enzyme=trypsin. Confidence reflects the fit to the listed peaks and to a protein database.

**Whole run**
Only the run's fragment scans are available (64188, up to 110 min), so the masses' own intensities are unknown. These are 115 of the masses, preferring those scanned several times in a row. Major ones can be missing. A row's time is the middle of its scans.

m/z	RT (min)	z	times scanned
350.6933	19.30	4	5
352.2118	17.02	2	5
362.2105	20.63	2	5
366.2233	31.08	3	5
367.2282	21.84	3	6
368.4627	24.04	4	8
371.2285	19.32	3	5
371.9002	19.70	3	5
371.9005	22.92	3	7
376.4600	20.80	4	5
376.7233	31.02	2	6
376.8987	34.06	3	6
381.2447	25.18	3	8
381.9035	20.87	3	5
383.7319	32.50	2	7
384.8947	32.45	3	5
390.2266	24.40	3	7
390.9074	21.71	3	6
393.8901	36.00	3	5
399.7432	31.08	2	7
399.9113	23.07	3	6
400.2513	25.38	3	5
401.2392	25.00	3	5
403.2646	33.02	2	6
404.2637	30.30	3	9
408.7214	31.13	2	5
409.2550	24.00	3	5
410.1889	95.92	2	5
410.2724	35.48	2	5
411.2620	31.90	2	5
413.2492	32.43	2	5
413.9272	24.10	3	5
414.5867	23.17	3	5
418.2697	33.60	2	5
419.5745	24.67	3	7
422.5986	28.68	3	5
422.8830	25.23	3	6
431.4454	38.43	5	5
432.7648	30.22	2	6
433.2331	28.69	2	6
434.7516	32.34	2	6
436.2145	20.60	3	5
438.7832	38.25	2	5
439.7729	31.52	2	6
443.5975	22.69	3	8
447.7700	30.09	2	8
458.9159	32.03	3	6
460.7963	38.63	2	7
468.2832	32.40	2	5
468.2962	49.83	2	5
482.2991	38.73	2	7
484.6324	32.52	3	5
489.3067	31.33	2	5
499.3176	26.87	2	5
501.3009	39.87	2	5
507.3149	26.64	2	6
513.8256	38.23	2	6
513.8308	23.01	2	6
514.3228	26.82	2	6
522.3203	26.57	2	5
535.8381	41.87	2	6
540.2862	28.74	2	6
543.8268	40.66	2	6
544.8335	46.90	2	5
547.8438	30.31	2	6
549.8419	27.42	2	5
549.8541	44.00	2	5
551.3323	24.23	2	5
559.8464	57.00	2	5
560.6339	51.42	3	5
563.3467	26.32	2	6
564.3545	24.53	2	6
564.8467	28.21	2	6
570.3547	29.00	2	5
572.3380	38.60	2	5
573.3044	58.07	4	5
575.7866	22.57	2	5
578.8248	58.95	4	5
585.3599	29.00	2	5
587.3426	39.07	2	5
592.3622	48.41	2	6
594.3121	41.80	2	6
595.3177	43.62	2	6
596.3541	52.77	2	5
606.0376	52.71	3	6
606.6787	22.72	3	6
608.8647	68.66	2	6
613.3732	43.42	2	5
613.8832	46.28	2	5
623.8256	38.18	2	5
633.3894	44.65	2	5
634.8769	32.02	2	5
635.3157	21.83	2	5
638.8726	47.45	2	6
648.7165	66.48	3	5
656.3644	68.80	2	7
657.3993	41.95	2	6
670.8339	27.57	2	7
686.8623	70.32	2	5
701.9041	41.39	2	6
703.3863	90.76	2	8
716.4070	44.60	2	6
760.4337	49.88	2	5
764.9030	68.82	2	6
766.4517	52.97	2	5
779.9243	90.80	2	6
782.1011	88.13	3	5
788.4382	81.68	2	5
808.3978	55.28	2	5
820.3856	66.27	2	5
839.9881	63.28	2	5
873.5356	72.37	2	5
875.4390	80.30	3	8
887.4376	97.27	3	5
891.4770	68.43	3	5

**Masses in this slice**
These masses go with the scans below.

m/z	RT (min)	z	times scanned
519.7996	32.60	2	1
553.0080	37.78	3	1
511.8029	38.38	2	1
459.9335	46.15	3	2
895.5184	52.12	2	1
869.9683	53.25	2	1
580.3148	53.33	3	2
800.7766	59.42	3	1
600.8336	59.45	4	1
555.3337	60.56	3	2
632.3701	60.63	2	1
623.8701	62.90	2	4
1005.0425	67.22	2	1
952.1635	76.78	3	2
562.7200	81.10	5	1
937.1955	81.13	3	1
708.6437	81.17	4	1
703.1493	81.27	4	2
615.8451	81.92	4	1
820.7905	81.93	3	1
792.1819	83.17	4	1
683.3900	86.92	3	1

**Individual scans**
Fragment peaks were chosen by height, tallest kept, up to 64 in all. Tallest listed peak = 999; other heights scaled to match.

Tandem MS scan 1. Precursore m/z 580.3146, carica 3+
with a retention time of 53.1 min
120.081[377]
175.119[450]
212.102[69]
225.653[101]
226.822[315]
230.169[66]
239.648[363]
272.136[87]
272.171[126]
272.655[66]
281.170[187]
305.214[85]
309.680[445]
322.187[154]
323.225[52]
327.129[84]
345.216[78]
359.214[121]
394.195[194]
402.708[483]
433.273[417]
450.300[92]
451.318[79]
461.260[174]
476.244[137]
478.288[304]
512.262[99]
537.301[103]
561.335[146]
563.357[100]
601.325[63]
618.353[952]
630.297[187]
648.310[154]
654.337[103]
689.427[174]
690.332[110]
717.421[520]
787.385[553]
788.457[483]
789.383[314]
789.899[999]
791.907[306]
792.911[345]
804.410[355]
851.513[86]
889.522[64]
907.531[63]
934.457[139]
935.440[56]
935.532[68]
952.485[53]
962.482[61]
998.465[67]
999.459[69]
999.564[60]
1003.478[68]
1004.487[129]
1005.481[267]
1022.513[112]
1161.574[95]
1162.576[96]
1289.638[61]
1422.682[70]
Peak assignments:
m/z 175.119: y1
m/z 478.288: y3
m/z 239.648: y3 2+
m/z 804.410: y6
m/z 402.708: y6 2+
m/z 476.244: y7 2+
m/z 1022.513: y8
m/z 433.273: b1
m/z 561.335: b2
m/z 618.353: b3
m/z 717.421: b4
m/z 788.457: b5
m/z 935.532: b6
m/z 461.260: y3-NH3
m/z 690.332: y5-NH3
m/z 787.385: y6-NH3
m/z 394.195: y6-NH3 2+
m/z 934.457: y7-NH3
m/z 1005.481: y8-NH3
m/z 1161.574: y10-NH3
m/z 1289.638: y11-NH3
m/z 601.325: b3-NH3
m/z 689.427: a4
m/z 907.531: a6
m/z 212.102: int. PN
m/z 327.129: int. PND
m/z 630.297: int. PNDFR
m/z 120.081: imm F
m/z 305.214: tag ion
m/z 1162.576: y10-NH3 iso1
Peptide: [TMTpro]-QQGVAFPNDFRR
ID confidence: 99%

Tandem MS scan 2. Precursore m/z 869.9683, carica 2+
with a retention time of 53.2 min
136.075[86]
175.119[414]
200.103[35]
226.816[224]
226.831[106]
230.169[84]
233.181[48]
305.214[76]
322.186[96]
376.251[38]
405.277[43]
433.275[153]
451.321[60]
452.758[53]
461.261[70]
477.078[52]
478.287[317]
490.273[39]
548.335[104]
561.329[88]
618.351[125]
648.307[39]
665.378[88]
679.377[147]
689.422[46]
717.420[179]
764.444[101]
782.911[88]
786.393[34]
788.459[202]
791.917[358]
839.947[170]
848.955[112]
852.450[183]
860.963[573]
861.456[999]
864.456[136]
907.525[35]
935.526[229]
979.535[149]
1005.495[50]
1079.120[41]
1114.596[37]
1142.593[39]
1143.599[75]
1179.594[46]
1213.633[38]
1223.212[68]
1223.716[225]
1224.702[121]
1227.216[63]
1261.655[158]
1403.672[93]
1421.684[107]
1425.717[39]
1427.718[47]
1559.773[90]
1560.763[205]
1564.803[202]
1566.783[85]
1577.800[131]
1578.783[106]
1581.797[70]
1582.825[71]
Same neutral mass as scan 1, in a different charge state and at about the same time. The peaks in common include that scan's b1, b2, b3, b4, b5, b6, y1 and y3.
Peak assignments:
m/z 175.119: y1
m/z 478.287: y3
m/z 433.275: b1
m/z 561.329: b2
m/z 618.351: b3
m/z 717.420: b4
m/z 788.459: b5
m/z 935.526: b6
m/z 1261.655: b9
m/z 1564.803: b11
m/z 782.911: b11 2+
m/z 461.261: y3-NH3
m/z 786.393: y6-H2O
m/z 1005.495: y8-NH3
m/z 405.277: a1
m/z 689.422: a4
m/z 907.525: a6
m/z 860.963: prec-H2O 2+
m/z 861.456: prec-NH3 2+
m/z 305.214: tag ion
Peptide: [TMTpro]-QQGVAFPNDFRR
ID confidence: 99%

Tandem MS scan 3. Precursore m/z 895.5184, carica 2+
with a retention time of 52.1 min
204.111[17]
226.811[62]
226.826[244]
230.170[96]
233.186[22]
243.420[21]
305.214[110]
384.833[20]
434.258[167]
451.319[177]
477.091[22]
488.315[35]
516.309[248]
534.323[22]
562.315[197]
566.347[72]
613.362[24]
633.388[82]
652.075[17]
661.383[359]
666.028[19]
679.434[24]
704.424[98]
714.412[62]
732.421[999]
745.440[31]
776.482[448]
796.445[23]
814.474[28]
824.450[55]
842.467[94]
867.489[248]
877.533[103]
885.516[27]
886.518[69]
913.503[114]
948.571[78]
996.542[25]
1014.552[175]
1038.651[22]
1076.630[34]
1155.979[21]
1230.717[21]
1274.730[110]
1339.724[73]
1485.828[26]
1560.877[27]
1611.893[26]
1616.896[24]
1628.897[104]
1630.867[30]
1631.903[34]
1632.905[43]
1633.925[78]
Peak assignments: no ion series assigned
Peptide: unknown

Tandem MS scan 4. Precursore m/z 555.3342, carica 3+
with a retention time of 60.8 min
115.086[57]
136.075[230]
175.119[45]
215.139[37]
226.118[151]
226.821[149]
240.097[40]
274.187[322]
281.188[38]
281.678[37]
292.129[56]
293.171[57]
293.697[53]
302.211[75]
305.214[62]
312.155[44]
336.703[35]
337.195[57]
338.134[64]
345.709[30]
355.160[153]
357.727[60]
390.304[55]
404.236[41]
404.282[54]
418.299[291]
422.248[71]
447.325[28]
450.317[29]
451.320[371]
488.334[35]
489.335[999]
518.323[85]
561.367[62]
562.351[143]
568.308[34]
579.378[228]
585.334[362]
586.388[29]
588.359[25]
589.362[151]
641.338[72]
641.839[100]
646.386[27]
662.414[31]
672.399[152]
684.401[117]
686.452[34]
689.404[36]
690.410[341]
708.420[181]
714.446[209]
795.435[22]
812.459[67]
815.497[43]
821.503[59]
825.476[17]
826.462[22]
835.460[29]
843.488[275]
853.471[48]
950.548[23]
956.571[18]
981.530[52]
Peak assignments:
m/z 451.320: y1
m/z 579.378: y2
m/z 708.420: y3
m/z 821.503: y4
m/z 950.548: y5
m/z 418.299: b1
m/z 489.335: b2
m/z 586.388: b3
m/z 714.446: b4
m/z 843.488: b5
m/z 956.571: b6
m/z 561.367: y2-H2O
m/z 562.351: y2-NH3
m/z 281.678: y2-NH3 2+
m/z 690.410: y3-H2O
m/z 345.709: y3-H2O 2+
m/z 825.476: b5-H2O
m/z 826.462: b5-NH3
m/z 390.304: a1
m/z 686.452: a4
m/z 815.497: a5
m/z 226.118: int. PQ
m/z 355.160: int. PQE
m/z 305.214: tag ion
Peptide: [TMTpro]-LAPQELEQK[TMTpro]
ID confidence: 99%

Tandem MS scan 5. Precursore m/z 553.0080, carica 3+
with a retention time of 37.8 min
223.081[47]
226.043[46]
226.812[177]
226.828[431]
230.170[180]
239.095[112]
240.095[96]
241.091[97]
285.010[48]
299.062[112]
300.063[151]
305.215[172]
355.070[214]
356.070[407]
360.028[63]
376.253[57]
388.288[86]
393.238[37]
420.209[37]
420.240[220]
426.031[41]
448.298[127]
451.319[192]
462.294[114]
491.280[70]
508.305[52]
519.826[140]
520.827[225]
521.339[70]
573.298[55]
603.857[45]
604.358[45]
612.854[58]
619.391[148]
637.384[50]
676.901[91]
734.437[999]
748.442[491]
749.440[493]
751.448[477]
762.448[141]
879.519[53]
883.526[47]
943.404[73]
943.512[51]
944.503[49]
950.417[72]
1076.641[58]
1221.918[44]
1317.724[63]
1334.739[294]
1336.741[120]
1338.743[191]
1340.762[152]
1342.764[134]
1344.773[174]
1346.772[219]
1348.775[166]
Peak assignments:
m/z 451.319: y1
m/z 637.384: y3
m/z 734.437: y4
m/z 619.391: y6 2+
m/z 420.240: b1
m/z 491.280: b2
m/z 462.294: b3 2+
m/z 603.857: b6 2+
m/z 305.215: tag ion
m/z 604.358: b6 2+ iso1
Peptide: [TMTpro]-DAK[TMTpro]PGEK[TMTpro]
ID confidence: 90%

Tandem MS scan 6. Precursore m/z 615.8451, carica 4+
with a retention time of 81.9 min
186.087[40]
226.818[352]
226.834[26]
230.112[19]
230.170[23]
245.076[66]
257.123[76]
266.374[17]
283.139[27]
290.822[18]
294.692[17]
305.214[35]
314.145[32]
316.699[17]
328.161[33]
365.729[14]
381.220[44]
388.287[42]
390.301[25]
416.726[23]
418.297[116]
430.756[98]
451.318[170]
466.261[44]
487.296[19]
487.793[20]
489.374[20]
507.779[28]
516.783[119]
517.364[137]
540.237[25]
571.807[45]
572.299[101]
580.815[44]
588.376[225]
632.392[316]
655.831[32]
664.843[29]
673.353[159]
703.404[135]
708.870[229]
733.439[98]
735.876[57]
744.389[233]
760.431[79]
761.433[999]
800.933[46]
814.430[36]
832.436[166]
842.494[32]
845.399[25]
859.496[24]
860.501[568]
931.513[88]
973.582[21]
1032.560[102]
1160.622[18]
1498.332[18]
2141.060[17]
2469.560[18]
Peak assignments:
m/z 451.318: y1
m/z 588.376: y2
m/z 294.692: y2 2+
m/z 703.404: y3
m/z 416.726: y4 2+
m/z 931.513: y5
m/z 466.261: y5 2+
m/z 1032.560: y6
m/z 516.783: y6 2+
m/z 1160.622: y7
m/z 580.815: y7 2+
m/z 673.353: y9 2+
m/z 708.870: y10 2+
m/z 744.389: y11 2+
m/z 800.933: y12 2+
m/z 418.297: b1
m/z 517.364: b2
m/z 632.392: b3
m/z 761.433: b4
m/z 860.501: b5
m/z 973.582: b6
m/z 814.430: y4-H2O
m/z 507.779: y6-H2O 2+
m/z 571.807: y7-H2O 2+
m/z 572.299: y7-NH3 2+
m/z 664.843: y9-NH3 2+
m/z 735.876: y11-NH3 2+
m/z 842.494: b5-H2O
m/z 390.301: a1
m/z 489.374: a2
m/z 733.439: a4
m/z 186.087: int. AN
m/z 230.112: int. QT
m/z 245.076: int. DE
m/z 257.123: int. AAN
m/z 314.145: int. NAQ
m/z 328.161: int. AANA
m/z 305.214: tag ion
Peptide: [TMTpro]-LVDEVLAANAQTVEDHK[TMTpro]
ID confidence: 99%

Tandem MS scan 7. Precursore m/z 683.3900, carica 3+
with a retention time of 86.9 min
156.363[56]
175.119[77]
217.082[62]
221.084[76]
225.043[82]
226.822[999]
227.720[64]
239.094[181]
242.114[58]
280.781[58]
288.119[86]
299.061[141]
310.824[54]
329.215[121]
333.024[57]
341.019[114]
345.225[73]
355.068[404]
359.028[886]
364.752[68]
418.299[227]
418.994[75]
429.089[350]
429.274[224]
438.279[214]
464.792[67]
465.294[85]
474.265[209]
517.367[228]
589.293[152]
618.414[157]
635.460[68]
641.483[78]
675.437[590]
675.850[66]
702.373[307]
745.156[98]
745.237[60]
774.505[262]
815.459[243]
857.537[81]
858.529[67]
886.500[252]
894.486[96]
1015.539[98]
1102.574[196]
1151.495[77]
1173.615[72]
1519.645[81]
Peak assignments:
m/z 175.119: y1
m/z 345.225: y3
m/z 474.265: y4
m/z 589.293: y5
m/z 702.373: y6
m/z 815.459: y7
m/z 886.500: y8
m/z 1015.539: y9
m/z 1102.574: y10
m/z 1173.615: y11
m/z 418.299: b1
m/z 517.367: b2
m/z 618.414: b3
m/z 675.437: b4
m/z 774.505: b5
m/z 857.537: b6-H2O
m/z 288.119: int. ASQ[Deamidated]
Peptide: [TMTpro]-IVTGVTASQ[Deamidated]ALLDEAVR
ID confidence: 99%

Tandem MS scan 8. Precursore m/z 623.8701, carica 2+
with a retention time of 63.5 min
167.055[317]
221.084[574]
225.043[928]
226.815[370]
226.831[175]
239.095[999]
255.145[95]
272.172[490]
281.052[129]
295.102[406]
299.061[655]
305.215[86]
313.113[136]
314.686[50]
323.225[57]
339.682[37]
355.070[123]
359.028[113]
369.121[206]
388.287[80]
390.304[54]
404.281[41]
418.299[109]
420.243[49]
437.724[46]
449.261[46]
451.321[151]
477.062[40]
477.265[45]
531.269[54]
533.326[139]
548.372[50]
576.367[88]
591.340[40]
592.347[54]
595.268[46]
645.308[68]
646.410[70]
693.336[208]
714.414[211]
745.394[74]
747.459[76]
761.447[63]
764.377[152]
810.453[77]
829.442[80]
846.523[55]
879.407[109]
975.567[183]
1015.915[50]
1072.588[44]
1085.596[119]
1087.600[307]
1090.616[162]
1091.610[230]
Peak assignments:
m/z 272.172: y2
m/z 714.414: y6
m/z 829.442: y7
m/z 418.299: b1
m/z 533.326: b2
m/z 646.410: b3
m/z 747.459: b4
m/z 846.523: b5
m/z 975.567: b6
m/z 255.145: y2-NH3
m/z 390.304: a1
m/z 305.215: tag ion
Peptide: [TMTpro]-IDLTVEPR
ID confidence: 99%

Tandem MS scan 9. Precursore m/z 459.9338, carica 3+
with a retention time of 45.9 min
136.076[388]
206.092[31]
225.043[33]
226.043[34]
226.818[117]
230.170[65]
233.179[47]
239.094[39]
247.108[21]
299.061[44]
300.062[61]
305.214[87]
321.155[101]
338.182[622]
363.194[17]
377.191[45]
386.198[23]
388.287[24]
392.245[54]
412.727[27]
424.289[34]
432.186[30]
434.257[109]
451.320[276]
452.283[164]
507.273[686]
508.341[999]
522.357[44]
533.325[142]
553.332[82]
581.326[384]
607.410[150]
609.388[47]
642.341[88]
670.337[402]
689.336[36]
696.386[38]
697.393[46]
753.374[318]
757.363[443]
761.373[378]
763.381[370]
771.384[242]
Peak assignments:
m/z 451.320: y1
m/z 508.341: y2
m/z 607.410: y3
m/z 392.245: b1
m/z 507.273: b2
m/z 670.337: b3
m/z 771.384: b4
m/z 753.374: b4-H2O
m/z 642.341: a3
m/z 136.076: imm Y
m/z 305.214: tag ion
Peptide: [TMTpro]-SN[Deamidated]YTVGK[TMTpro]
ID confidence: 99%

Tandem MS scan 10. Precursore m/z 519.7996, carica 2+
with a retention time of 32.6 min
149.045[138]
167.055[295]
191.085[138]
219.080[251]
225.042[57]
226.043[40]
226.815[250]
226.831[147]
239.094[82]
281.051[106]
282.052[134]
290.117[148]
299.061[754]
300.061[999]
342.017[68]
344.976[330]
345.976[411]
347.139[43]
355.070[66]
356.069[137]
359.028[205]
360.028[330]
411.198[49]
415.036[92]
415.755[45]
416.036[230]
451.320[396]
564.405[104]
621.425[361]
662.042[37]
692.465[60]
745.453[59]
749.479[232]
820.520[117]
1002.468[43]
Peak assignments:
m/z 451.320: y1
m/z 564.405: y2
m/z 621.425: y3
m/z 692.465: y4
m/z 749.479: y5
m/z 820.520: y6
m/z 219.080: b2
m/z 290.117: b3
m/z 347.139: b4
m/z 411.198: b6-CH4SO
m/z 191.085: a2
Peptide: M[Oxidation]AAGAGIK[TMTpro]
ID confidence: 99%

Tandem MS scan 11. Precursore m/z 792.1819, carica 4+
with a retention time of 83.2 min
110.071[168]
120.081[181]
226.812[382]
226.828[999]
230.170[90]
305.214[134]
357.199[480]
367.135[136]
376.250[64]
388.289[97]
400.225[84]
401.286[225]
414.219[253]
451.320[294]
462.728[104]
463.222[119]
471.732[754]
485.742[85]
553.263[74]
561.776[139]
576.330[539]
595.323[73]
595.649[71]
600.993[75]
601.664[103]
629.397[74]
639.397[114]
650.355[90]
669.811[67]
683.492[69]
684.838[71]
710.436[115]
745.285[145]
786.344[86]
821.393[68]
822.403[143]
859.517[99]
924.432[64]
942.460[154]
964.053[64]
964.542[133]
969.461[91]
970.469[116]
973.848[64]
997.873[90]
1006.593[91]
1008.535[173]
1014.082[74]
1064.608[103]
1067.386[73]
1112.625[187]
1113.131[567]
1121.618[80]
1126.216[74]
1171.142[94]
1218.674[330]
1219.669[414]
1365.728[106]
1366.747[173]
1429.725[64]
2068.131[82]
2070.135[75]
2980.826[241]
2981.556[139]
Peak assignments:
m/z 401.286: y3
m/z 629.397: y5
m/z 1008.535: y8
m/z 1121.618: y9
m/z 1218.674: y10
m/z 1365.728: y11
m/z 964.053: y13 2+
m/z 1112.625: y16 2+
m/z 376.250: b1
m/z 576.330: b3
m/z 357.199: b4 2+
m/z 414.219: b5 2+
m/z 942.460: b6
m/z 471.732: b6 2+
m/z 684.838: b10 2+
m/z 600.993: b11 3+
m/z 997.873: b21 3+
m/z 462.728: b6-H2O 2+
m/z 463.222: b6-NH3 2+
m/z 561.776: b8-H2O 2+
m/z 367.135: int. HND
m/z 859.517: int. PTVEK[TMTpro]
m/z 1006.593: int. PTVEK[TMTpro]F
m/z 110.071: imm H
m/z 120.081: imm F
m/z 305.214: tag ion
m/z 1219.669: y10 iso1
Peptide: [TMTpro]-AAEHNDPTVEK[TMTpro]FPISYEIDILR
ID confidence: 99%

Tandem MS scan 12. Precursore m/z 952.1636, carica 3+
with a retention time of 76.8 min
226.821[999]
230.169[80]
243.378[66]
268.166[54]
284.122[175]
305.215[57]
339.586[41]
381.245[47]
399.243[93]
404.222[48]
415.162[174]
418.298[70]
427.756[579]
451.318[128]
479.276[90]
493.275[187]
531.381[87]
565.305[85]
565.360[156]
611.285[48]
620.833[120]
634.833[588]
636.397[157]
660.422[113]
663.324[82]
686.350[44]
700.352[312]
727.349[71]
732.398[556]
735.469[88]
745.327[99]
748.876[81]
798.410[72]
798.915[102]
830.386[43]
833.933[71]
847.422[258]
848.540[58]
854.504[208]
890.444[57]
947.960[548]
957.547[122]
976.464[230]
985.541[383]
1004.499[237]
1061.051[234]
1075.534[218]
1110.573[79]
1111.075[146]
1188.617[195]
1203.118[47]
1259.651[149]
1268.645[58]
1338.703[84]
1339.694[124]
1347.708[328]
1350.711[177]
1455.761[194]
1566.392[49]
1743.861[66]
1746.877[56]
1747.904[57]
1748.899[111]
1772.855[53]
Peak assignments:
m/z 404.222: y3
m/z 732.398: y7
m/z 847.422: y8
m/z 976.464: y9
m/z 1075.534: y10
m/z 1188.617: y11
m/z 1259.651: y12
m/z 1455.761: y14
m/z 1772.855: y17
m/z 418.298: b1
m/z 531.381: b2
m/z 660.422: b3
m/z 399.243: b4 2+
m/z 854.504: b5
m/z 427.756: b5 2+
m/z 985.541: b6
m/z 493.275: b6 2+
m/z 1268.645: b9
m/z 634.833: b9 2+
m/z 700.352: b10 2+
m/z 748.876: b11 2+
m/z 798.410: b12 2+
m/z 833.933: b13 2+
m/z 830.386: y8-NH3
m/z 957.547: a6
m/z 268.166: int. PVA
m/z 284.122: int. PGE
m/z 381.245: int. PVAI
m/z 415.162: int. MPGE
m/z 611.285: int. PGEMPV
m/z 305.215: tag ion
m/z 798.915: b12 2+ iso1
Peptide: [TMTpro]-LIEHGMPGEMPVAIVEN[Deamidated]GTAVTQR
ID confidence: 99%

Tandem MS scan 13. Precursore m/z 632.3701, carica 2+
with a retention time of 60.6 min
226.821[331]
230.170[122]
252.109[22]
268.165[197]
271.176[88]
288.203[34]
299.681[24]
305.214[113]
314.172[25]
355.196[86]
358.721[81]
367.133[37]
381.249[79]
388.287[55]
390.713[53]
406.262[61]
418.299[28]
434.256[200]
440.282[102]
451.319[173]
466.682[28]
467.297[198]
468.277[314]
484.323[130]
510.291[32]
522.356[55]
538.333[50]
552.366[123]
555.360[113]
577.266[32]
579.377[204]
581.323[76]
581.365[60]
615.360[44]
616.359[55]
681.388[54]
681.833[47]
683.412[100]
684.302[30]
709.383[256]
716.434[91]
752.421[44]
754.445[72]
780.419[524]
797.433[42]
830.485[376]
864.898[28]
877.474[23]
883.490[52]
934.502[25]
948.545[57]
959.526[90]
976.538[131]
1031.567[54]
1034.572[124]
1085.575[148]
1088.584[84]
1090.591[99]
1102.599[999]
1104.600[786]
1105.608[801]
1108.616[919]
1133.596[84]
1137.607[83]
Peak assignments:
m/z 288.203: y2
m/z 484.323: y4
m/z 555.360: y5
m/z 683.412: y6
m/z 830.485: y7
m/z 434.256: b1
m/z 581.323: b2
m/z 709.383: b3
m/z 780.419: b4
m/z 877.474: b5
m/z 976.538: b6
m/z 271.176: y2-NH3
m/z 467.297: y4-NH3
m/z 538.333: y5-NH3
m/z 406.262: a1
m/z 681.388: a3
m/z 752.421: a4
m/z 948.545: a6
m/z 268.165: int. APV
m/z 381.249: int. APVI
m/z 305.214: tag ion
Peptide: [TMTpro]-EFQAPVIR
ID confidence: 99%

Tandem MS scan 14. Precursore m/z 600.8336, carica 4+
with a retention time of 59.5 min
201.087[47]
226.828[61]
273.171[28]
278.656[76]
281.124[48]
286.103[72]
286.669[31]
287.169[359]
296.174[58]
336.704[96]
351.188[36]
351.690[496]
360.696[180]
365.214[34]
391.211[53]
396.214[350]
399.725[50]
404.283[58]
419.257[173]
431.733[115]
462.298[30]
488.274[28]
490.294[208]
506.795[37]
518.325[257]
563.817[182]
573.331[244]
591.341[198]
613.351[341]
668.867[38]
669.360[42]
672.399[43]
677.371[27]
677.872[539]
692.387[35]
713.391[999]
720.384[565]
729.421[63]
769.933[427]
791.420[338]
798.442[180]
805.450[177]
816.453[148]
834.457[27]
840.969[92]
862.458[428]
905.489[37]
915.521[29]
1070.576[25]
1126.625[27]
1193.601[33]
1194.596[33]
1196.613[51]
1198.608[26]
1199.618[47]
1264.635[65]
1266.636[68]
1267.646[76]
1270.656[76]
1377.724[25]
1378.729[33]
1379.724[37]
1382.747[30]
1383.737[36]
Peak assignments:
m/z 506.795: y5 2+
m/z 1126.625: y6
m/z 563.817: y6 2+
m/z 613.351: y7 2+
m/z 677.872: y8 2+
m/z 713.391: y9 2+
m/z 769.933: y10 2+
m/z 805.450: y11 2+
m/z 840.969: y12 2+
m/z 905.489: y13 2+
m/z 419.257: b1
m/z 490.294: b2
m/z 591.341: b3
m/z 720.384: b4
m/z 791.420: b5
m/z 862.458: b6
m/z 668.867: y8-H2O 2+
m/z 669.360: y8-NH3 2+
m/z 573.331: b3-H2O
m/z 462.298: a2
m/z 692.387: a4
m/z 834.457: a6
m/z 201.087: int. EA
Peptide: [TMTpro]-NATEAALAEVNNQYK[TMTpro]R
ID confidence: 99%

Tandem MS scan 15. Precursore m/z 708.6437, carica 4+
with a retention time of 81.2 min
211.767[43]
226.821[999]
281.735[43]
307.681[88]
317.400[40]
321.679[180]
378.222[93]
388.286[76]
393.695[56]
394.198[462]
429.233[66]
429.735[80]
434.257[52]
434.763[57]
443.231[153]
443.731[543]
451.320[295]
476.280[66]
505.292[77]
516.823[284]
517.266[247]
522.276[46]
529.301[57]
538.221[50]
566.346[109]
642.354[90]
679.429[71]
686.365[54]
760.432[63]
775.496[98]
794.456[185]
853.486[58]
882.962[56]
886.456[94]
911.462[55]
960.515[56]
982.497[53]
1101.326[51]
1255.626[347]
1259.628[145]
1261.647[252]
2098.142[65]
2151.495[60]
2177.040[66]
Peak assignments:
m/z 451.320: y1
m/z 775.496: y4
m/z 760.432: y10 2+
m/z 434.257: b1
m/z 505.292: b2
m/z 642.354: b3
m/z 321.679: b3 2+
m/z 378.222: b4 2+
m/z 434.763: b5 2+
m/z 960.515: b14 2+
m/z 686.365: b15 3+
m/z 476.280: b6-H2O 2+
Peptide: [TMTpro]-EAHIITVEDPIEFVHPNLK[TMTpro] plus a sodium ion in place of a proton (+21.982 Da), site not determined
ID confidence: 90%

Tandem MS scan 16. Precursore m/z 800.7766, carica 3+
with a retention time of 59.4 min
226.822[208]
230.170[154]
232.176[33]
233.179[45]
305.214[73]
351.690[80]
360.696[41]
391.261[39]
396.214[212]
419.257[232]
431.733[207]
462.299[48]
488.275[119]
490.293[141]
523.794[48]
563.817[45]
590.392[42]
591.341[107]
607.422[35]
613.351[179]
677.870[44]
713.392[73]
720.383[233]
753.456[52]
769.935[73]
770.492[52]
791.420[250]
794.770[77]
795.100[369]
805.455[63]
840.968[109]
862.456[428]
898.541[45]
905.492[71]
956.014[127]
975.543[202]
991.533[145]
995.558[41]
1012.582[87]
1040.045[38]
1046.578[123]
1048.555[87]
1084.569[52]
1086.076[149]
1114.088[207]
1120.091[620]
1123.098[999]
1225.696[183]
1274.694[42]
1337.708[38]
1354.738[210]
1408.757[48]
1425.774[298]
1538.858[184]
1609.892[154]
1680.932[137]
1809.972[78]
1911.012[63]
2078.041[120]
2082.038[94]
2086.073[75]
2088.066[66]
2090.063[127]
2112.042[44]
The same neutral mass as scan 14, in a different charge state and at about the same time. Shared peaks include that scan's y6 2+, y7 2+, y8 2+, y9 2+, y10 2+, y11 2+, y12 2+ and y13 2+.
Peak assignments:
m/z 607.422: y2
m/z 898.541: y4
m/z 1012.582: y5
m/z 563.817: y6 2+
m/z 1225.696: y7
m/z 613.351: y7 2+
m/z 1354.738: y8
m/z 677.870: y8 2+
m/z 1425.774: y9
m/z 713.392: y9 2+
m/z 1538.858: y10
m/z 769.935: y10 2+
m/z 1609.892: y11
m/z 805.455: y11 2+
m/z 1680.932: y12
m/z 840.968: y12 2+
m/z 1809.972: y13
m/z 905.492: y13 2+
m/z 1911.012: y14
m/z 956.014: y14 2+
m/z 991.533: y15 2+
m/z 419.257: b1
m/z 490.293: b2
m/z 591.341: b3
m/z 720.383: b4
m/z 791.420: b5
m/z 862.456: b6
m/z 975.543: b7
m/z 1046.578: b8
m/z 1274.694: b10
m/z 590.392: y2-NH3
m/z 753.456: y3-NH3
m/z 995.558: y5-NH3
m/z 1337.708: y8-NH3
m/z 1408.757: y9-NH3
m/z 391.261: a1
m/z 462.299: a2
m/z 794.770: prec-H2O 3+
m/z 795.100: prec-NH3 3+
m/z 305.214: tag ion
Peptide: [TMTpro]-NATEAALAEVNNQYK[TMTpro]R
ID confidence: 99%

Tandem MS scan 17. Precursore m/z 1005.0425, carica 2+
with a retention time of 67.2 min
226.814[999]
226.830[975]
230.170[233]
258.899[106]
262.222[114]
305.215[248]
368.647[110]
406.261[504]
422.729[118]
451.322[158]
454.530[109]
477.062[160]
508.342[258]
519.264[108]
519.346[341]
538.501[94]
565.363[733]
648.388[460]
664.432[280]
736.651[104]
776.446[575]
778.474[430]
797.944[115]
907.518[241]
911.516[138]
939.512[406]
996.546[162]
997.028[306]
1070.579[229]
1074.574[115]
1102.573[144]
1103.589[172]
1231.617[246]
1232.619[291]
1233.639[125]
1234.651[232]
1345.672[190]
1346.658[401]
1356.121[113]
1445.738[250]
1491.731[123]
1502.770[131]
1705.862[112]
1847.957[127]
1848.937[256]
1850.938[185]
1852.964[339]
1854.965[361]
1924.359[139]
Peak assignments:
m/z 451.322: y1
m/z 508.342: y2
m/z 565.363: y3
m/z 664.432: y4
m/z 778.474: y5
m/z 907.518: y6
m/z 1070.579: y7
m/z 1233.639: y8
m/z 406.261: b1
m/z 519.346: b2
m/z 648.388: b3
m/z 776.446: b4
m/z 939.512: b5
m/z 1102.573: b6
m/z 1231.617: b7
m/z 1345.672: b8
m/z 911.516: a5
m/z 1074.574: a6
m/z 305.215: tag ion
m/z 1232.619: b7 iso1
Peptide: [TMTpro]-TLEQYYENVGGK[TMTpro]
ID confidence: 99%

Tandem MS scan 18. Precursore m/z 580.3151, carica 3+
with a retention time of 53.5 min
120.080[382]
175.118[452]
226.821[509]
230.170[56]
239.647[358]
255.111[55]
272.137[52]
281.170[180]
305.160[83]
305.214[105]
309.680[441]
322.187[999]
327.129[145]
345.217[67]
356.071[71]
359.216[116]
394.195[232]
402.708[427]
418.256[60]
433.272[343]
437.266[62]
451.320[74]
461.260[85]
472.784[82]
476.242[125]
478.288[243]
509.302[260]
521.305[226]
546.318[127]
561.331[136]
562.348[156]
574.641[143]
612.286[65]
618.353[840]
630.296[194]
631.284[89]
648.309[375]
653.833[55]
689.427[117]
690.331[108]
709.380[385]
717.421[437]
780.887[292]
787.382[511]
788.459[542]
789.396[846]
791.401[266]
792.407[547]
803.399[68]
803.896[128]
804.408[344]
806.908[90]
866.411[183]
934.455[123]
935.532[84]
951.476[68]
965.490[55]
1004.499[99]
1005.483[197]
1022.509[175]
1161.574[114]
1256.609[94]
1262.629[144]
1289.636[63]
The same neutral mass as scan 2, at another charge and at about the same time. Recurring here: scan 2's b1, b2, b3, b4, b5, b6, y1 and y3.
Peak assignments:
m/z 175.118: y1
m/z 478.288: y3
m/z 239.647: y3 2+
m/z 804.408: y6
m/z 402.708: y6 2+
m/z 951.476: y7
m/z 476.242: y7 2+
m/z 1022.509: y8
m/z 653.833: y11 2+
m/z 433.272: b1
m/z 561.331: b2
m/z 618.353: b3
m/z 717.421: b4
m/z 788.459: b5
m/z 935.532: b6
m/z 461.260: y3-NH3
m/z 690.331: y5-NH3
m/z 787.382: y6-NH3
m/z 394.195: y6-NH3 2+
m/z 934.455: y7-NH3
m/z 1004.499: y8-H2O
m/z 1005.483: y8-NH3
m/z 1161.574: y10-NH3
m/z 1289.636: y11-NH3
m/z 689.427: a4
m/z 574.641: prec-NH3 3+
m/z 327.129: int. PND
m/z 630.296: int. PNDFR
m/z 120.080: imm F
m/z 305.214: tag ion
Peptide: [TMTpro]-QQGVAFPNDFRR
ID confidence: 99%

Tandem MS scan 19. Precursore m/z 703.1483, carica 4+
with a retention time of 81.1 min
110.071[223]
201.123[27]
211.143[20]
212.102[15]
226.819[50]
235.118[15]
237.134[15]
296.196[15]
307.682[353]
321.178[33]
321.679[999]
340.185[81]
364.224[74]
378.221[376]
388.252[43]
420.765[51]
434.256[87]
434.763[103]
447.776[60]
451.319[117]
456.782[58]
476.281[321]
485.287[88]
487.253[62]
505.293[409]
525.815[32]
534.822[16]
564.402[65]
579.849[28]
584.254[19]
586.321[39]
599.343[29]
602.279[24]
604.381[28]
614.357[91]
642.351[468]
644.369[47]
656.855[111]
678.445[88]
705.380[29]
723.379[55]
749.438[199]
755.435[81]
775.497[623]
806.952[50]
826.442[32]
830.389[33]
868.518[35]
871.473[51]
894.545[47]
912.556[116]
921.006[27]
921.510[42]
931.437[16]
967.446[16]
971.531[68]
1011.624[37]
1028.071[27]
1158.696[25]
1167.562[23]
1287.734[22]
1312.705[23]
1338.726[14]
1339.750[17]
Relative to scan 15, this peptide measures about 21.98 Da lighter. Shared peaks include that scan's b1, b2, b3, b3 2+, b4 2+, b5 2+, y1 and y4. Moved by the same mass, divided by the ion's charge: scan 15's y10 2+ to 749.438.
Peak assignments:
m/z 451.319: y1
m/z 564.402: y2
m/z 678.445: y3
m/z 775.497: y4
m/z 388.252: y4 2+
m/z 912.556: y5
m/z 456.782: y5 2+
m/z 1011.624: y6
m/z 1158.696: y7
m/z 579.849: y7 2+
m/z 1287.734: y8
m/z 644.369: y8 2+
m/z 749.438: y10 2+
m/z 806.952: y11 2+
m/z 871.473: y12 2+
m/z 921.006: y13 2+
m/z 971.531: y14 2+
m/z 1028.071: y15 2+
m/z 434.256: b1
m/z 505.293: b2
m/z 642.351: b3
m/z 321.679: b3 2+
m/z 755.435: b4
m/z 378.221: b4 2+
m/z 868.518: b5
m/z 434.763: b5 2+
m/z 485.287: b6 2+
m/z 534.822: b7 2+
m/z 599.343: b8 2+
m/z 1312.705: b9
m/z 656.855: b9 2+
m/z 705.380: b10 2+
m/z 826.442: b12 2+
m/z 476.281: b6-H2O 2+
m/z 525.815: b7-H2O 2+
m/z 614.357: a3
m/z 201.123: int. TV
m/z 211.143: int. PI
m/z 212.102: int. PN
m/z 235.118: int. HP
m/z 237.134: int. VH
m/z 340.185: int. PIE
m/z 487.253: int. PIEF
m/z 586.321: int. PIEFV
m/z 723.379: int. PIEFVH
m/z 110.071: imm H
m/z 921.510: y13 2+ iso1
Peptide: [TMTpro]-EAHIITVEDPIEFVHPNLK[TMTpro]
ID confidence: 99%

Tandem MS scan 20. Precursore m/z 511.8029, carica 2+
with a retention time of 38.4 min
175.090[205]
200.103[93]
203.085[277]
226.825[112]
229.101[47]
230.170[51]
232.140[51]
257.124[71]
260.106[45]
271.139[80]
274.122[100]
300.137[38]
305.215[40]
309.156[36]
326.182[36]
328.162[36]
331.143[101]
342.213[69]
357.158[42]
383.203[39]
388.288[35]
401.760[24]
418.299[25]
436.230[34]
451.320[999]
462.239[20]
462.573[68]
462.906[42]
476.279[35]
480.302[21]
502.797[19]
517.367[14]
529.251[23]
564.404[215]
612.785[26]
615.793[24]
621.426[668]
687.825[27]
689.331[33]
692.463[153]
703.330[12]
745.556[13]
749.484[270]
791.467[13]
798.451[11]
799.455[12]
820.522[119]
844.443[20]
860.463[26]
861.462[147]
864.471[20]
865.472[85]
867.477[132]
Compared with scan 10, the neutral mass is about 15.99 Da lighter. The peaks in common include scan 10's y1, y2, y3, y4, y5 and y6. Moved by the same mass: that scan's b2 to 203.085, b3 to 274.122, b4 to 331.143.
Peak assignments:
m/z 451.320: y1
m/z 564.404: y2
m/z 621.426: y3
m/z 692.463: y4
m/z 749.484: y5
m/z 820.522: y6
m/z 203.085: b2
m/z 274.122: b3
m/z 331.143: b4
m/z 175.090: a2
m/z 502.797: prec-H2O 2+
m/z 200.103: int. AAG
m/z 257.124: int. AGAG
m/z 271.139: int. AAGA
m/z 305.215: tag ion
Peptide: MAAGAGIK[TMTpro]
ID confidence: 99%

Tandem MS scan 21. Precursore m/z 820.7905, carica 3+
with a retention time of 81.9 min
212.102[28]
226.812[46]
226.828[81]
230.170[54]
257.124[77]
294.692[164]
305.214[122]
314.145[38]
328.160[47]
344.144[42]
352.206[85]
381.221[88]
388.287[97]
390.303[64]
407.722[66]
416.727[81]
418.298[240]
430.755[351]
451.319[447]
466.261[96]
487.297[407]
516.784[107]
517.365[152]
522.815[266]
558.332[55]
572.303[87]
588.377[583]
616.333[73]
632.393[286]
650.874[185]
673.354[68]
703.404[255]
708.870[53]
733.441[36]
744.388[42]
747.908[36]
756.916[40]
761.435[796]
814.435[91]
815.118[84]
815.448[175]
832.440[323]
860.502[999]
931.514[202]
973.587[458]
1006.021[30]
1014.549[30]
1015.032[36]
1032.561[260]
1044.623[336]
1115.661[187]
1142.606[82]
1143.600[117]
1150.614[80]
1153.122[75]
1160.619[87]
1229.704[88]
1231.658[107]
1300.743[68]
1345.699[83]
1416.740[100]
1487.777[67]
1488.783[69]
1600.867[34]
Same neutral mass as scan 6, at another charge and at about the same time. Shared peaks include that scan's y5, y5 2+, y6, y6 2+, y7, y9 2+, y10 2+ and y11 2+.
Peak assignments:
m/z 451.319: y1
m/z 588.377: y2
m/z 294.692: y2 2+
m/z 703.404: y3
m/z 352.206: y3 2+
m/z 832.440: y4
m/z 416.727: y4 2+
m/z 931.514: y5
m/z 466.261: y5 2+
m/z 1032.561: y6
m/z 516.784: y6 2+
m/z 1160.619: y7
m/z 1231.658: y8
m/z 616.333: y8 2+
m/z 1345.699: y9
m/z 673.354: y9 2+
m/z 1416.740: y10
m/z 708.870: y10 2+
m/z 1487.777: y11
m/z 744.388: y11 2+
m/z 1600.867: y12
m/z 418.298: b1
m/z 517.365: b2
m/z 632.393: b3
m/z 761.435: b4
m/z 860.502: b5
m/z 973.587: b6
m/z 1044.623: b7
m/z 1115.661: b8
m/z 1229.704: b9
m/z 1300.743: b10
m/z 814.435: y4-H2O
m/z 407.722: y4-H2O 2+
m/z 1014.549: y6-H2O
m/z 1142.606: y7-H2O
m/z 1143.600: y7-NH3
m/z 572.303: y7-NH3 2+
m/z 390.303: a1
m/z 733.441: a4
m/z 815.118: prec-NH3 3+
m/z 257.124: int. AAN
m/z 314.145: int. NAQ
m/z 328.160: int. AANA
m/z 344.144: int. VDE
m/z 305.214: tag ion
m/z 815.448: prec-NH3 3+ iso1
m/z 1488.783: y11 iso1
Peptide: [TMTpro]-LVDEVLAANAQTVEDHK[TMTpro]
ID confidence: 99%

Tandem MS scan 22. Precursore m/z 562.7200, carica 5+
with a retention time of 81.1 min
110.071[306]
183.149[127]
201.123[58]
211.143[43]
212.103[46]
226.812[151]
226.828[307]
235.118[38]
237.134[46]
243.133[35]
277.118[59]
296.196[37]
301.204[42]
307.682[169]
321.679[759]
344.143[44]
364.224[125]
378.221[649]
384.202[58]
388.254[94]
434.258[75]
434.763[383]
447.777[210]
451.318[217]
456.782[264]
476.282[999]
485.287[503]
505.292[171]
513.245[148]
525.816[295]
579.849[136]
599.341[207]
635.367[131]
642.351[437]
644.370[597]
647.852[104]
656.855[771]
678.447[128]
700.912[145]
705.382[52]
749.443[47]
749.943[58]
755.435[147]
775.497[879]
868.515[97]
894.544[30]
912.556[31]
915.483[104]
The same neutral mass as scan 19, at another charge and at about the same time. The peaks in common include scan 19's y3, y4, y4 2+, y5, y5 2+, y7 2+, y8 2+ and y10 2+.
Peak assignments:
m/z 451.318: y1
m/z 678.447: y3
m/z 775.497: y4
m/z 388.254: y4 2+
m/z 912.556: y5
m/z 456.782: y5 2+
m/z 579.849: y7 2+
m/z 644.370: y8 2+
m/z 700.912: y9 2+
m/z 749.443: y10 2+
m/z 434.258: b1
m/z 505.292: b2
m/z 642.351: b3
m/z 321.679: b3 2+
m/z 755.435: b4
m/z 378.221: b4 2+
m/z 868.515: b5
m/z 434.763: b5 2+
m/z 485.287: b6 2+
m/z 599.341: b8 2+
m/z 656.855: b9 2+
m/z 705.382: b10 2+
m/z 635.367: y8-H2O 2+
m/z 476.282: b6-H2O 2+
m/z 525.816: b7-H2O 2+
m/z 647.852: b9-H2O 2+
m/z 183.149: int. PI-CO
m/z 201.123: int. TV
m/z 211.143: int. PI
m/z 212.103: int. PN
m/z 235.118: int. HP
m/z 237.134: int. VH
m/z 243.133: int. IE
m/z 277.118: int. EF
m/z 344.143: int. VED
m/z 384.202: int. FVH
m/z 513.245: int. EFVH
m/z 110.071: imm H
m/z 749.943: y10 2+ iso1
Peptide: [TMTpro]-EAHIITVEDPIEFVHPNLK[TMTpro]
ID confidence: 99%

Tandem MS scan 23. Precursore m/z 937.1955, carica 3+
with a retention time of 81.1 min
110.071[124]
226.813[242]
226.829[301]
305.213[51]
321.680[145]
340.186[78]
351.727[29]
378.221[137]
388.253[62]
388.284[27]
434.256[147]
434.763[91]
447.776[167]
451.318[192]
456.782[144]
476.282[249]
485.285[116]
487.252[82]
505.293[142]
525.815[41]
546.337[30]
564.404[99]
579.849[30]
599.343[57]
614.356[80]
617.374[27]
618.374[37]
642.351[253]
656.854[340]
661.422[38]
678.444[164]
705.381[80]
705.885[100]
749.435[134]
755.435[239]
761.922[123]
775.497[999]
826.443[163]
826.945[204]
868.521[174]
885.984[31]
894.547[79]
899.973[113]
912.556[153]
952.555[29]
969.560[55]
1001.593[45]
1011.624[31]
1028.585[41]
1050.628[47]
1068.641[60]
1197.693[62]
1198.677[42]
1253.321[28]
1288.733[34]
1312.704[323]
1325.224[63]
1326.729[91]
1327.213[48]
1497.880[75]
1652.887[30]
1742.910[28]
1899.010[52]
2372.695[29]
Same neutral mass as scan 19, in a different charge state and at about the same time. The peaks in common include that scan's y3, y4, y4 2+, y5, y5 2+, y6, y7 2+ and y10 2+.
Peak assignments:
m/z 451.318: y1
m/z 564.404: y2
m/z 678.444: y3
m/z 775.497: y4
m/z 388.253: y4 2+
m/z 912.556: y5
m/z 456.782: y5 2+
m/z 1011.624: y6
m/z 579.849: y7 2+
m/z 1497.880: y10
m/z 749.435: y10 2+
m/z 434.256: b1
m/z 505.293: b2
m/z 642.351: b3
m/z 321.680: b3 2+
m/z 755.435: b4
m/z 378.221: b4 2+
m/z 868.521: b5
m/z 434.763: b5 2+
m/z 969.560: b6
m/z 485.285: b6 2+
m/z 1068.641: b7
m/z 599.343: b8 2+
m/z 1312.704: b9
m/z 656.854: b9 2+
m/z 705.381: b10 2+
m/z 761.922: b11 2+
m/z 826.443: b12 2+
m/z 899.973: b13 2+
m/z 661.422: y3-NH3
m/z 476.282: b6-H2O 2+
m/z 1050.628: b7-H2O
m/z 525.815: b7-H2O 2+
m/z 614.356: a3
m/z 340.186: int. PIE
m/z 487.252: int. PIEF
m/z 110.071: imm H
m/z 305.213: tag ion
m/z 705.885: b10 2+ iso1
m/z 826.945: b12 2+ iso1
Peptide: [TMTpro]-EAHIITVEDPIEFVHPNLK[TMTpro]
ID confidence: 99%

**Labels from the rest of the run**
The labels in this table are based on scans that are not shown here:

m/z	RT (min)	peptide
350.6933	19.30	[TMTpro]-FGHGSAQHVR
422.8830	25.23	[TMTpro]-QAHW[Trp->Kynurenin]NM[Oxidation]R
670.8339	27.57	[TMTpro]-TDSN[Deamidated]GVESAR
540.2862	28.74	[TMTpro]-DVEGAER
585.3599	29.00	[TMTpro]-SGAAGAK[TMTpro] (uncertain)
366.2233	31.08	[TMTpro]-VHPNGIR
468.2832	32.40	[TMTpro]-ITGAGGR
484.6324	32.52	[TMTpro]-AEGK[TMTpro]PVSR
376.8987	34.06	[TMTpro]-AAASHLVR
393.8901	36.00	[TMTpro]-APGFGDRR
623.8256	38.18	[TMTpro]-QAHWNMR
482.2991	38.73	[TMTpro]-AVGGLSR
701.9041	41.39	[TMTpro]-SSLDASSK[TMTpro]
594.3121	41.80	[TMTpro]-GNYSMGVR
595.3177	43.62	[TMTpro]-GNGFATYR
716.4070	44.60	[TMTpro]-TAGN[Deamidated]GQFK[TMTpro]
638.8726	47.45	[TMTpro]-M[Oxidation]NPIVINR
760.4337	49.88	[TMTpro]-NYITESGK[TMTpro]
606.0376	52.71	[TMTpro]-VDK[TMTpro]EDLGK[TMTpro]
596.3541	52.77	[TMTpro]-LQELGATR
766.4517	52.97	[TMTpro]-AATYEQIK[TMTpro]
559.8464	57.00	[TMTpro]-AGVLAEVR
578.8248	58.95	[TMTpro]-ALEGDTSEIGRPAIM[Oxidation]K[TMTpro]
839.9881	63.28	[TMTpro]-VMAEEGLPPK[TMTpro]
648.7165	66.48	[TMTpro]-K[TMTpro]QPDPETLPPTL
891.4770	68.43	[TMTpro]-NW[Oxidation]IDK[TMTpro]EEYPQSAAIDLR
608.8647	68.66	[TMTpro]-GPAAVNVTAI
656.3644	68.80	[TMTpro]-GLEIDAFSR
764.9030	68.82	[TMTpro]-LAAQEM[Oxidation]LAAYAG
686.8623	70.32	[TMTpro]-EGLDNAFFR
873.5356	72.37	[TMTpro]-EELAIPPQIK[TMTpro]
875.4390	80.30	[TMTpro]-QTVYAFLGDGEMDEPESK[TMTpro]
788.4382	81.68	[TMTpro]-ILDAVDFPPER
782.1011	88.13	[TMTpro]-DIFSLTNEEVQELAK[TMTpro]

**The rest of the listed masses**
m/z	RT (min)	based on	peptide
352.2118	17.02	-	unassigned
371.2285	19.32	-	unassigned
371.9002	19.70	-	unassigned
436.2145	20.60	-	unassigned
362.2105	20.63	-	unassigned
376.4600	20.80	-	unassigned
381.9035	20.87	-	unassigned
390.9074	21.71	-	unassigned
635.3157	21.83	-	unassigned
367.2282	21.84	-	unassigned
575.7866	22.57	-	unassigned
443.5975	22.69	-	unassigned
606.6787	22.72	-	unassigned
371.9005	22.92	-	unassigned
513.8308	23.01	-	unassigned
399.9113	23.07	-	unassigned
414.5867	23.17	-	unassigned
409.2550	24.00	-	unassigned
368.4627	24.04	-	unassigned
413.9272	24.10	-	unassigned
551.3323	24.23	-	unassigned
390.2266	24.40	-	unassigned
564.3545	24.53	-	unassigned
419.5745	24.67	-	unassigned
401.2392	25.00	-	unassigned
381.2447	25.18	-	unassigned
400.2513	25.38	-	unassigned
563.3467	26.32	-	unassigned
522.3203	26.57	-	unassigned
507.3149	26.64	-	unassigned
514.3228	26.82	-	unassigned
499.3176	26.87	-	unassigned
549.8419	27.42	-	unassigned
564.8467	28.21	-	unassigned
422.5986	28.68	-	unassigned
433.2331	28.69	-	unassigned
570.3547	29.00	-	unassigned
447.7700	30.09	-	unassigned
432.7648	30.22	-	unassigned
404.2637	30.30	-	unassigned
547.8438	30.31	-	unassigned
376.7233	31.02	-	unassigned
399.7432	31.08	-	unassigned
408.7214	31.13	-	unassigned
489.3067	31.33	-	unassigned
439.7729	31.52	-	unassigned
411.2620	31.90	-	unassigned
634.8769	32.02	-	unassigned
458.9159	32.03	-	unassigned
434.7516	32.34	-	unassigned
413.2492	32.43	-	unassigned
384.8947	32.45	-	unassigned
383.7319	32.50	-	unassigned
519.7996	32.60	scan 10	M[Oxidation]AAGAGIK[TMTpro]
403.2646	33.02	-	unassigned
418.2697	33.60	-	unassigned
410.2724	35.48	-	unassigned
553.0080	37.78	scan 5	[TMTpro]-DAK[TMTpro]PGEK[TMTpro]
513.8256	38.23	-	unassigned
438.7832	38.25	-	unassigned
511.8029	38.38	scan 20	MAAGAGIK[TMTpro]
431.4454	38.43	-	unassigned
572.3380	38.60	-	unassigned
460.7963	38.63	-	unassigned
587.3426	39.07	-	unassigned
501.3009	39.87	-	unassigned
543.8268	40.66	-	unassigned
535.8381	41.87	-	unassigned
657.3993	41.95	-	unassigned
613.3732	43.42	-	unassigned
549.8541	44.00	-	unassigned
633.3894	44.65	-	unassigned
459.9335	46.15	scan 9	[TMTpro]-SN[Deamidated]YTVGK[TMTpro]
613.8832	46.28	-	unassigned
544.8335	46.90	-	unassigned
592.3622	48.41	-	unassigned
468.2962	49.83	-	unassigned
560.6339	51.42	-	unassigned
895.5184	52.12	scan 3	unassigned
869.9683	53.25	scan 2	[TMTpro]-QQGVAFPNDFRR
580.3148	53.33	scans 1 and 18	[TMTpro]-QQGVAFPNDFRR
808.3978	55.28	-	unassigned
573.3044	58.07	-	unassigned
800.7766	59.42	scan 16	[TMTpro]-NATEAALAEVNNQYK[TMTpro]R
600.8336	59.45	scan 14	[TMTpro]-NATEAALAEVNNQYK[TMTpro]R
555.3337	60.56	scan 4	[TMTpro]-LAPQELEQK[TMTpro]
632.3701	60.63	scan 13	[TMTpro]-EFQAPVIR
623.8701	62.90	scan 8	[TMTpro]-IDLTVEPR
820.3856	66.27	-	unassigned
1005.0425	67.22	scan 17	[TMTpro]-TLEQYYENVGGK[TMTpro]
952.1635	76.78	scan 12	[TMTpro]-LIEHGMPGEMPVAIVEN[Deamidated]GTAVTQR
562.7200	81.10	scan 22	[TMTpro]-EAHIITVEDPIEFVHPNLK[TMTpro]
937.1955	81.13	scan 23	[TMTpro]-EAHIITVEDPIEFVHPNLK[TMTpro]
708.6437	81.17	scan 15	[TMTpro]-EAHIITVEDPIEFVHPNLK[TMTpro], carrying a sodium ion in place of a proton (+21.982 Da) at an undetermined site
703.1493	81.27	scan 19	[TMTpro]-EAHIITVEDPIEFVHPNLK[TMTpro]
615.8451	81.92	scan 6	[TMTpro]-LVDEVLAANAQTVEDHK[TMTpro]
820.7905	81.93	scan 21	[TMTpro]-LVDEVLAANAQTVEDHK[TMTpro]
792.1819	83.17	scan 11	[TMTpro]-AAEHNDPTVEK[TMTpro]FPISYEIDILR
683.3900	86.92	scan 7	[TMTpro]-IVTGVTASQ[Deamidated]ALLDEAVR
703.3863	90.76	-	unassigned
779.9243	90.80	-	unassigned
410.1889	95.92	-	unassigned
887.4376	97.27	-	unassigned